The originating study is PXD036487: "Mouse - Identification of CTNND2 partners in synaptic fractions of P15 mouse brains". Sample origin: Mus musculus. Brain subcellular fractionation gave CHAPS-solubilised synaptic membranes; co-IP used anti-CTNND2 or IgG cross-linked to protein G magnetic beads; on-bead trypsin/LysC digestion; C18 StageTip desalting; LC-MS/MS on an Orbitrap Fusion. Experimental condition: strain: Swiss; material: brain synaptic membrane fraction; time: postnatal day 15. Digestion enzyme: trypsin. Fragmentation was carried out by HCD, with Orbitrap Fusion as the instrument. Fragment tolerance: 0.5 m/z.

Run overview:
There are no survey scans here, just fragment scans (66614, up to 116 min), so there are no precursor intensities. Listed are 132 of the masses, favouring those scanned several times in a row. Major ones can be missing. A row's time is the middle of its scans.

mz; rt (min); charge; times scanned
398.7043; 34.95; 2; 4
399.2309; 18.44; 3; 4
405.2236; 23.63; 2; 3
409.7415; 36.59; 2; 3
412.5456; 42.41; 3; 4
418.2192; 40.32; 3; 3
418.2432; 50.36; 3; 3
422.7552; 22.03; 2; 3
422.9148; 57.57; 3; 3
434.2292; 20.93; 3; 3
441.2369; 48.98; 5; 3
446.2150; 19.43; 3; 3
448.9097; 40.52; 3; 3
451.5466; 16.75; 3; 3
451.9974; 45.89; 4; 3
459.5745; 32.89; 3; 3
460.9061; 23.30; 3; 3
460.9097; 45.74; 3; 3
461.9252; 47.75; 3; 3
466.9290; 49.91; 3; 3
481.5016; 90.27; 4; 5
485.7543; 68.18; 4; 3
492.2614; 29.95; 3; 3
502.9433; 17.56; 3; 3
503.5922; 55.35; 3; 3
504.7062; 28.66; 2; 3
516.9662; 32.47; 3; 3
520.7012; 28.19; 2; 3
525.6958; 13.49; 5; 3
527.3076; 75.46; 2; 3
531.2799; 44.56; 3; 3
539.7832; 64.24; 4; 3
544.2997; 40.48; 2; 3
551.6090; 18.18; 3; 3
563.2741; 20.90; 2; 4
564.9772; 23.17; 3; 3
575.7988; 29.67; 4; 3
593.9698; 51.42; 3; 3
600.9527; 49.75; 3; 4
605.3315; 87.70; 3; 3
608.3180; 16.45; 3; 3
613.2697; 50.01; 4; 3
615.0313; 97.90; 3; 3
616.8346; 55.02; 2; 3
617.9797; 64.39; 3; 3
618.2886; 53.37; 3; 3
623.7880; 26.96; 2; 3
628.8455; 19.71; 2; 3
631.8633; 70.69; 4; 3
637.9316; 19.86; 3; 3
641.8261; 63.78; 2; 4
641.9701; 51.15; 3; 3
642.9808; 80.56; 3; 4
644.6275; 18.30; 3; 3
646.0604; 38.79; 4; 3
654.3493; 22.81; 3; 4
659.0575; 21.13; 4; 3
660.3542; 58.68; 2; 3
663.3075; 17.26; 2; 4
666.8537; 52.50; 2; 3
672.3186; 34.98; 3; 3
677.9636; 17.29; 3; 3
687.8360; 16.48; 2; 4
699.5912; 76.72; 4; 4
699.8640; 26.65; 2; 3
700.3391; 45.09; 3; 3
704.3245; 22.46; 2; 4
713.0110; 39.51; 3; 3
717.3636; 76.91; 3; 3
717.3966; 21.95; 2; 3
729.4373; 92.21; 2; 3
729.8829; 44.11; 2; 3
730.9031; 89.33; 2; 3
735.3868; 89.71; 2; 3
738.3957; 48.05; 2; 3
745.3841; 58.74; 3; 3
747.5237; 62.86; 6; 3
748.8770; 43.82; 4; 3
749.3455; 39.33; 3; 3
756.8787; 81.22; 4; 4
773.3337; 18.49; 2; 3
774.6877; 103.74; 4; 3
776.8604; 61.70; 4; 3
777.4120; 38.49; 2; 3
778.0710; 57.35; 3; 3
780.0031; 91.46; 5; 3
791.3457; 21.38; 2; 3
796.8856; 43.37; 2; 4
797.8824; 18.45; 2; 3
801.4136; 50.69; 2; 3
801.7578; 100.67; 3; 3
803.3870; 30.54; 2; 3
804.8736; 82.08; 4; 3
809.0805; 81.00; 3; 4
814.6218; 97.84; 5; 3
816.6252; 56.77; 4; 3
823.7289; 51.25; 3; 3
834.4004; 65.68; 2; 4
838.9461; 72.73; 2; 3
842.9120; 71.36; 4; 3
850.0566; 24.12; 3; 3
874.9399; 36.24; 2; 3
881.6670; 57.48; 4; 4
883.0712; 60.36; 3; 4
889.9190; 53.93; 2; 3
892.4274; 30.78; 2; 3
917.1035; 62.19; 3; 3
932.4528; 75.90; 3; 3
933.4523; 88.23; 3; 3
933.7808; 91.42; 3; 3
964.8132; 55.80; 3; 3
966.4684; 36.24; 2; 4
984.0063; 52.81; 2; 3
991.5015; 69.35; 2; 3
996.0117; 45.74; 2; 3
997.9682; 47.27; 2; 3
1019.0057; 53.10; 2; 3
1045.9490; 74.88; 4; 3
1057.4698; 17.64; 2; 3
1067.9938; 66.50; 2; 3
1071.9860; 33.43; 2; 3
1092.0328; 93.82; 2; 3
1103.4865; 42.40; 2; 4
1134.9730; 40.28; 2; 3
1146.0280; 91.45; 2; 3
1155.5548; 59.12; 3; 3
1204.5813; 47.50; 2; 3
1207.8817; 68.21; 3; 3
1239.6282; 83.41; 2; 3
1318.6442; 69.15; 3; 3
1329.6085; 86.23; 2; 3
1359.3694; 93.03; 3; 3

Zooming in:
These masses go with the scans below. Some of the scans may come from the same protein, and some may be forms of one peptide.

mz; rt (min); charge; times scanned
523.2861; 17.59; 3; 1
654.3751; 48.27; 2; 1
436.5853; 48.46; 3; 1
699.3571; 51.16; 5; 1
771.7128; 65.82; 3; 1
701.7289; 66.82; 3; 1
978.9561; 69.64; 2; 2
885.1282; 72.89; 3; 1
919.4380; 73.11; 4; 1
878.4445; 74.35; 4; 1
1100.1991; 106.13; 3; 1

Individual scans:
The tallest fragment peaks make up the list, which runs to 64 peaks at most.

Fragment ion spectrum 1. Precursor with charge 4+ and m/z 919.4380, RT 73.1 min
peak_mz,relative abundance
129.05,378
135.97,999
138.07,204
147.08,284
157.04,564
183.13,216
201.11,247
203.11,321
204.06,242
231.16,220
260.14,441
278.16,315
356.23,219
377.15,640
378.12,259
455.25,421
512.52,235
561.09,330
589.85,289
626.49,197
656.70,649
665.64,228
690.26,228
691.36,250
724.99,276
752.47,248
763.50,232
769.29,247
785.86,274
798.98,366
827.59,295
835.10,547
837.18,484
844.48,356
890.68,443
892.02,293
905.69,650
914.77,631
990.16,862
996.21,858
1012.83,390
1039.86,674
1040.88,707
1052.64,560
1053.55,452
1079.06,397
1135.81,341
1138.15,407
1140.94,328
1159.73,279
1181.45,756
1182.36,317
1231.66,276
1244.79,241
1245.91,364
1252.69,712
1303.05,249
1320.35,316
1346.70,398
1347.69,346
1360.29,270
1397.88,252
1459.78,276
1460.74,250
Best candidate: AGVKVPTISITSFHSQSSYISSDNDSEFEDADIK
Confidence: 90%
Next best: none
Protein: Serine/threonine-protein kinase WNK2 (Wnk2, Q3UH66)
Ion assignments:
b2	129.05
Imm-Y	135.97
y1	147.08
y2	260.14
b4	356.23
b5	455.25
y6	690.26
b15++	763.50
b16++	827.59
b19++	996.21
b20++	1052.64
b25-NH3++ or b25-H2O++	1303.05

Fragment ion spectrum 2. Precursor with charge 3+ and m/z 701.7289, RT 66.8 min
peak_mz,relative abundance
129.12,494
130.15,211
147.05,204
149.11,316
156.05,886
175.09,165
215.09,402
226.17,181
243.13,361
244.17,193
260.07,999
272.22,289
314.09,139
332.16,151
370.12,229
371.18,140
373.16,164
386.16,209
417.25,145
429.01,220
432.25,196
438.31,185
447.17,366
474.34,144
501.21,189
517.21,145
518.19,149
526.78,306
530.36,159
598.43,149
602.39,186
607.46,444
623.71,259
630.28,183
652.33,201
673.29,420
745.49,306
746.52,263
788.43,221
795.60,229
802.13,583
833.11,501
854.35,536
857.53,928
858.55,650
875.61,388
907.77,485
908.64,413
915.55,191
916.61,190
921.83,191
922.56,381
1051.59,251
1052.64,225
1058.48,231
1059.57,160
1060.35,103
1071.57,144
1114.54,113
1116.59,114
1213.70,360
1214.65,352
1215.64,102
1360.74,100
Best candidate: TGLVLRGWPAHEGDILQIK
Confidence: 98%
Next best: none
Protein: WD repeat-containing protein 81 (Wdr81, Q5ND34)
Ion assignments:
y1-H2O	129.12
y1	147.05
y2	260.07
b3	272.22
y4	501.21
y9++ or b10++	526.78
b14++	745.49
b15++	802.13
y8	915.55
b17++	922.56
b10	1051.59

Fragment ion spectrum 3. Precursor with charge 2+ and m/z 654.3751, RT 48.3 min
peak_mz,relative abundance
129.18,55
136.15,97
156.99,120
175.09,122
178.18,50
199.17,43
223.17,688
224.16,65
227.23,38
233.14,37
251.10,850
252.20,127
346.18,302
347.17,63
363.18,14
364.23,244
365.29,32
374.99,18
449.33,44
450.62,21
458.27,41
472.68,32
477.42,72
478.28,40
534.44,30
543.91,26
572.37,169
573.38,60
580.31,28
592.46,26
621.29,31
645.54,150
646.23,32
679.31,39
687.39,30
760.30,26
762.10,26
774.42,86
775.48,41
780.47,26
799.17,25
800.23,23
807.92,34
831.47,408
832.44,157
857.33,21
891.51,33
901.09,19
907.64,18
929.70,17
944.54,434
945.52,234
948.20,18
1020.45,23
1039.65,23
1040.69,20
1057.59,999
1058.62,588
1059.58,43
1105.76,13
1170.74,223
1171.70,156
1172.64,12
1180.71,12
Best candidate: HLLLGSDNGIIR
Confidence: 99%
Next best: none
Protein: WD repeat-containing protein 81 (Wdr81, Q5ND34)
Ion assignments:
y1-H2O	156.99
y1	175.09
a2	223.17
b2-H2O	233.14
b2	251.10
b3-H2O	346.18
b3	364.23
b3 M+1	365.29
a4	449.33
y4	458.27
y9++	472.68
b4	477.42
b5	534.44
y5	572.37
y5 M+1	573.38
b6	621.29
precursor-H2O++	645.54
y6	687.39
y7	774.42
y7 M+1	775.48
y8	831.47
y9	944.54
y9 M+1	945.52
b10	1020.45
y10-H2O	1039.65
y10	1057.59
y10 M+1	1058.62
y11	1170.74
y11 M+1	1171.70

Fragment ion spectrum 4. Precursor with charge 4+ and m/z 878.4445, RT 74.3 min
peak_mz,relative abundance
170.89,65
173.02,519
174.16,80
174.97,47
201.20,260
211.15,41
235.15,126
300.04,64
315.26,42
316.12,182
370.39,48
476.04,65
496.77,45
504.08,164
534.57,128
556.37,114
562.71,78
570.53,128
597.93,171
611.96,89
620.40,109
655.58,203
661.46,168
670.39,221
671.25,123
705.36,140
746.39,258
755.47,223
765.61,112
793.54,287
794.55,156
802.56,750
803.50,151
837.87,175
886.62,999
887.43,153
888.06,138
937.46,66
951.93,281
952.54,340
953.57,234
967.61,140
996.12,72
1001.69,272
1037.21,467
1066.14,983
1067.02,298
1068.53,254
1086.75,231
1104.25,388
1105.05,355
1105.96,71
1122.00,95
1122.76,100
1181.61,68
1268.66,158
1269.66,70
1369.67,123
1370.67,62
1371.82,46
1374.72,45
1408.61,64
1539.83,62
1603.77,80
Best candidate: TVDPSDSRVPLTAVAVMPAPHTSITMASSDSTLR
Confidence: 99%
Next best: none
Protein: WD repeat-containing protein 81 (Wdr81, Q5ND34)
Ion assignments:
a2	173.02
b2	201.20
b3	316.12
y6-NH3 or b13-H2O++	661.46
b13++	670.39
b15++	755.47
y7	765.61
y15++	802.56
y16++	837.87
y17++	886.62
y27+++	937.46
y18++	951.93
y9	967.61
y19++	1001.69
y20++	1037.21
y31+++	1066.14
y10	1068.53
y21++	1086.75
y32+++	1104.25
y22++ or b22++	1122.00
y11	1181.61
y12 or b12	1268.66
y13	1369.67
y13 M+1	1370.67
y15	1603.77

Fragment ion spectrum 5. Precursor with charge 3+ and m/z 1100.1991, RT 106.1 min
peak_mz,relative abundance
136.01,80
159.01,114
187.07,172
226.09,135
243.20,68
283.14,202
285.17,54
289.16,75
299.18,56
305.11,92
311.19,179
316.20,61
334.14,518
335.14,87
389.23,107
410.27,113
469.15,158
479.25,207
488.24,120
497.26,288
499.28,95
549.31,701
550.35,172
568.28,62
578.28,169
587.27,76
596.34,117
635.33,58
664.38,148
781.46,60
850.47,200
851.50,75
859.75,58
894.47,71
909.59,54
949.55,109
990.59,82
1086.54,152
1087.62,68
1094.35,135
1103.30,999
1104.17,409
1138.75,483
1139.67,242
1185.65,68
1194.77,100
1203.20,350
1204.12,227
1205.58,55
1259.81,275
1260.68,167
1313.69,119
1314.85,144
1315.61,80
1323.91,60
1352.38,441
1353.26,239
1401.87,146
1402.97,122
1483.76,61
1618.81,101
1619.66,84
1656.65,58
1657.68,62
Best candidate: SVFYVGQLEAPQYVVSCDGAVHVWDPFTGK
Confidence: 99%
Next best: none
Protein: WD repeat-containing protein 81 (Wdr81, Q5ND34)
Ion assignments:
Imm-Y	136.01
Imm-W	159.01
b2	187.07
y3	305.11
b3-H2O	316.20
b3	334.14
b4-H2O	479.25
b4	497.26
y5	549.31
y5 M+1	550.35
a5	568.28
b5-H2O	578.28
b5	596.34
b6-H2O	635.33
y6	664.38
b7	781.46
y7	850.47
y7 M+1	851.50
y16++	859.75
b8	894.47
y8	949.55
y18++	990.59
y9	1086.54
y9 M+1	1087.62
y20++	1103.30
y21++	1138.75
y10	1185.65
y22++	1203.20
y23++	1259.81
y12	1313.69
y24-H2O++	1314.85
y24++	1323.91
y25++	1352.38
y26++	1401.87
y15	1618.81
y15 M+1	1619.66

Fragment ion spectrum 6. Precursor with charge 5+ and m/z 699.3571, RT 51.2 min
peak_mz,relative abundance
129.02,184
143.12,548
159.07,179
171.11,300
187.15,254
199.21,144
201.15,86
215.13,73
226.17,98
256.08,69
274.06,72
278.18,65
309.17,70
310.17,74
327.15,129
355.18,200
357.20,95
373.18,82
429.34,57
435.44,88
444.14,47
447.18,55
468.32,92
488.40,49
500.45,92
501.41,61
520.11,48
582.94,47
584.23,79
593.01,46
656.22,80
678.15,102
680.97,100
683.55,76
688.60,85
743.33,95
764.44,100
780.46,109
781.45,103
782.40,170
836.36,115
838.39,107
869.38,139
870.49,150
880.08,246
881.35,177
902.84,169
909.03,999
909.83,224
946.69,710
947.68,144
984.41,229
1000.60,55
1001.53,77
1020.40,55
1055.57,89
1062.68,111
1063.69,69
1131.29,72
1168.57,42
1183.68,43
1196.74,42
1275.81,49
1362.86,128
Best candidate: AVEGSVLISSSSDHSLTVWKELEQKPTHHYK
Confidence: 99%
Next best: none
Protein: WD repeat-containing protein 81 (Wdr81, Q5ND34)
Ion assignments:
y1-H2O	129.02
a2	143.12
Imm-W	159.07
b2	171.11
y2	310.17
b4	357.20
b5	444.14
y3	447.18
y8++	520.11
y4	584.23
b7	656.22
y6-H2O	764.44
y6	782.40
b17++	836.36
b9-H2O	838.39
y22+++	880.08
y23+++	909.03
y24+++	946.69
y25+++	984.41
y8-H2O	1020.40
y17++	1062.68
y18++	1131.29
y21++	1275.81
y23++	1362.86

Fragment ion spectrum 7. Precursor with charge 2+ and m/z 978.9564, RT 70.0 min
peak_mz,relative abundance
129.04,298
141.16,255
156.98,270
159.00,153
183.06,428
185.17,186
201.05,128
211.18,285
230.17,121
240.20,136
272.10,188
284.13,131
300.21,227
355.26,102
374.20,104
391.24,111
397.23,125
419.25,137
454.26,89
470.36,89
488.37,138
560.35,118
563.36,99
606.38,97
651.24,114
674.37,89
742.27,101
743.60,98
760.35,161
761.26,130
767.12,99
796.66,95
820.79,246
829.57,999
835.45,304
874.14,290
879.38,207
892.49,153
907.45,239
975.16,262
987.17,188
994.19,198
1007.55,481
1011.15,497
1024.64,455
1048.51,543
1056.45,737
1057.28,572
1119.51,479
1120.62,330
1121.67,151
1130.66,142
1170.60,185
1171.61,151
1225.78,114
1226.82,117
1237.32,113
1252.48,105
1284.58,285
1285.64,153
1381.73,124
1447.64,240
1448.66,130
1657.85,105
Best candidate: LWPLYNYGDGTNETASR
Confidence: 99%
Next best: none
Protein: WD repeat-containing protein 81 (Wdr81, Q5ND34)
Ion assignments:
Imm-W	159.00
a2	272.10
b2	300.21
b3	397.23
y5	563.36
y7-H2O	760.35
y15++	829.57
y8	835.45
y10 or b8	1007.55
y11	1170.60
y11 M+1	1171.61
y12	1284.58
y12 M+1	1285.64
y13	1447.64
y13 M+1	1448.66
y15	1657.85

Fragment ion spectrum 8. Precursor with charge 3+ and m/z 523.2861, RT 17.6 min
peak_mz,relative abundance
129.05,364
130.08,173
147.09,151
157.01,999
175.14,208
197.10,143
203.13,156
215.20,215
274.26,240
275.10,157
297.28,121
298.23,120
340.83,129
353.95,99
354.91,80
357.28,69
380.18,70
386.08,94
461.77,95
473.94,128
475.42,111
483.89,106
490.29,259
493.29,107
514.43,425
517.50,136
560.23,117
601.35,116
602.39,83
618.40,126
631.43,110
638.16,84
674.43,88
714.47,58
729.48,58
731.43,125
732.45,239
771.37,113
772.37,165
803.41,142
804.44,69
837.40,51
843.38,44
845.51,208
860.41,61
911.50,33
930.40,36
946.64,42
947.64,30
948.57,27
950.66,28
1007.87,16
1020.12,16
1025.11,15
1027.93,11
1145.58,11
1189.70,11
Best candidate: HLKEISELQSQQK
Confidence: 99%
Next best: none
Protein: Serine/threonine-protein kinase WNK2 (Wnk2, Q3UH66)
Ion assignments:
y1-H2O	129.05
y1	147.09
y6-H2O++	357.28
y4	490.29
precursor-H2O+++	517.50
y5-NH3	601.35
y5	618.40
y6-NH3	714.47
y6	731.43
b7	837.40
y7-NH3	843.38
y7	860.41
y8-NH3	930.40
b8	950.66
y10	1189.70

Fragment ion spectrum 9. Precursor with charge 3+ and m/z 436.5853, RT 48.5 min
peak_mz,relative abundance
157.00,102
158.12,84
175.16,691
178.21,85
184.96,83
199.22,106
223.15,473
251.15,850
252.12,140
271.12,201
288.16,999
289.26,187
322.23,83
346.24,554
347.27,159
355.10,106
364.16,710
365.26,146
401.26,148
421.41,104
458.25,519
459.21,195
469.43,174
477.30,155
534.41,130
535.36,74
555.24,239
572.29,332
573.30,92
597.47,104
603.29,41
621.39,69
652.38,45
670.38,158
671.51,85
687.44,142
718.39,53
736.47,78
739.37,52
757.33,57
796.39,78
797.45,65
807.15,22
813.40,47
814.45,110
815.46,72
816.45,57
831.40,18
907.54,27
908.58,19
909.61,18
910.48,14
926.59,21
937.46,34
The same neutral mass as scan 3, at another charge and at about the same time. Shared peaks include that scan's b4, b5, b6, y1, y4, y5, y6 and y8.
Best candidate: HLLLGSDNGIIR
Confidence: 99%
Next best: none
Protein: WD repeat-containing protein 81 (Wdr81, Q5ND34)
Ion assignments:
y1-H2O	157.00
y1	175.16
a2	223.15
b2	251.15
y2-NH3	271.12
y2	288.16
b3-H2O	346.24
b3	364.16
b3 M+1	365.26
y3	401.26
y4	458.25
y4 M+1	459.21
b4	477.30
b5	534.41
y5-NH3	555.24
y5	572.29
y5 M+1	573.30
b6-H2O	603.29
b6	621.39
y6-NH3	670.38
y6-NH3 M+1	671.51
y6	687.44
b7-H2O	718.39
b7	736.47
y7-NH3	757.33
y8-H2O	813.40
y8	831.40
b9	907.54
b9 M+1	908.58

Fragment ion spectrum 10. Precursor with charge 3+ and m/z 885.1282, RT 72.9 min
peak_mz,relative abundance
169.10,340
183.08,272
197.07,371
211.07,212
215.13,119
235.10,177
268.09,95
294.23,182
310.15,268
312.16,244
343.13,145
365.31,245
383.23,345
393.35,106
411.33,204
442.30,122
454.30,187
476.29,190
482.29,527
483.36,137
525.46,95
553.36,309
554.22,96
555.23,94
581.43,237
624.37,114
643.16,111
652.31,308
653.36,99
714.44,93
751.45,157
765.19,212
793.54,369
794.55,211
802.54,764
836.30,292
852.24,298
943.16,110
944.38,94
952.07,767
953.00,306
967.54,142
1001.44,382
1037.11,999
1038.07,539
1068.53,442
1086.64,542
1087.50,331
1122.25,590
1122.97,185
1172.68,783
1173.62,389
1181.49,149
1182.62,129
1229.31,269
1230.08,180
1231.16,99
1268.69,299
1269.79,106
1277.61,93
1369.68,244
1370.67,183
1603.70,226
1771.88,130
Against scan 4, the neutral mass is about 857.39 Da lighter. Shared peaks include that scan's y11, y13, y15, y15++, y18++, y19++, y20++ and y21++.
Best candidate: VPLTAVAVMPAPHTSITMASSDSTLR
Confidence: 99%
Next best: none
Protein: WD repeat-containing protein 81 (Wdr81, Q5ND34)
Ion assignments:
a2	169.10
b2	197.07
b3	310.15
y7++ or a4	383.23
b4	411.33
a5	454.30
y4	476.29
b5	482.29
b5 M+1	483.36
b6	581.43
a7	624.37
b13++	643.16
b7	652.31
b7 M+1	653.36
b8	751.45
y7	765.19
b16++	793.54
y15++	802.54
y8	836.30
y25+++	852.24
y18++	952.07
y9	967.54
y19++	1001.44
y20++	1037.11
y10	1068.53
y21++	1086.64
y22++	1122.25
y23++	1172.68
y11	1181.49
y11 M+1	1182.62
y24++	1229.31
y12 or y25-H2O++	1268.69
y25++	1277.61
y13	1369.68
y13 M+1	1370.67
y15	1603.70
y17	1771.88

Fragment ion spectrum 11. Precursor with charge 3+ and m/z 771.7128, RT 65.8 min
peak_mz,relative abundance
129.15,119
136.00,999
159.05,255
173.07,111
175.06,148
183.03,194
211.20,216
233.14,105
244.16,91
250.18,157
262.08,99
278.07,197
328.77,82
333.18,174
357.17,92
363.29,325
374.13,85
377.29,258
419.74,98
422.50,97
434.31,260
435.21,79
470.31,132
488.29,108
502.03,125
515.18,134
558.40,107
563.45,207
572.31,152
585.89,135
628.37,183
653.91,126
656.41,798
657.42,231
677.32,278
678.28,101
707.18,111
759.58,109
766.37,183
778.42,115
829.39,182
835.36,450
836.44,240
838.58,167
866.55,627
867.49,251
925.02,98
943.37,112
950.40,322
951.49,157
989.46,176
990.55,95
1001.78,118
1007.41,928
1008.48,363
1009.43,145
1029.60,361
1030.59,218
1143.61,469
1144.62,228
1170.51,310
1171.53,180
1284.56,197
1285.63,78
Compared with scan 7, the neutral mass is about 356.22 Da heavier. The peaks in common include that scan's y8, y11, y12 and y15++. Moved by the same mass: that scan's b2 to 656.41 (b5 here).
Best candidate: TVRLWPLYNYGDGTNETASR
Confidence: 99%
Next best: none
Protein: WD repeat-containing protein 81 (Wdr81, Q5ND34)
Ion assignments:
Imm-Y	136.00
Imm-W	159.05
a2	173.07
y1	175.06
y2-H2O	244.16
y2	262.08
b5++	328.77
y3	333.18
b3	357.17
b6++	377.29
y4	434.31
y4 M+1	435.21
b4	470.31
b9++	572.31
y11++	585.89
a5	628.37
b10++	653.91
b5	656.41
b5 M+1	657.42
y6	677.32
y6 M+1	678.28
b13-H2O++	759.58
y7	778.42
y15++	829.39
y8	835.36
y8 M+1	836.44
a7	838.58
b7	866.55
b7 M+1	867.49
y9	950.40
y9 M+1	951.49
y10-H2O	989.46
y10-H2O M+1	990.55
y10	1007.41
y10 M+1	1008.48
b8	1029.60
b8 M+1	1030.59
b9	1143.61
b9 M+1	1144.62
y11	1170.51
y11 M+1	1171.53
y12	1284.56
y12 M+1	1285.63

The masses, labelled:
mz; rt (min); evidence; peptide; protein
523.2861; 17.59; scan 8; HLKEISELQSQQK; Wnk2
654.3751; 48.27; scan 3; HLLLGSDNGIIR; Wdr81
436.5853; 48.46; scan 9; HLLLGSDNGIIR; Wdr81
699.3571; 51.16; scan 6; AVEGSVLISSSSDHSLTVWKELEQKPTHHYK; Wdr81
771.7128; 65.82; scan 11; TVRLWPLYNYGDGTNETASR; Wdr81
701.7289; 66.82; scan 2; TGLVLRGWPAHEGDILQIK; Wdr81
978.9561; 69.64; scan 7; LWPLYNYGDGTNETASR; Wdr81
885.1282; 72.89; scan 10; VPLTAVAVMPAPHTSITMASSDSTLR; Wdr81
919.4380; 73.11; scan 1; AGVKVPTISITSFHSQSSYISSDNDSEFEDADIK; Wnk2
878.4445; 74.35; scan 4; TVDPSDSRVPLTAVAVMPAPHTSITMASSDSTLR; Wdr81
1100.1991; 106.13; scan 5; SVFYVGQLEAPQYVVSCDGAVHVWDPFTGK; Wdr81

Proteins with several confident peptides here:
- Scans 1 and 8: 2 peptides of Serine/threonine-protein kinase WNK2 (Wnk2, Q3UH66). These scans cover residues 1806-1839 and 1849-1861 of its 2149 residues.
- Scans 2, 3, 4, 5, 6, 7, 9, 10 and 11: 8 peptides of WD repeat-containing protein 81 (Wdr81, Q5ND34). These scans cover residues 1664-1683, 1692-1721, 1725-1758, 1810-1859 and 1920-1931 of its 1934 residues.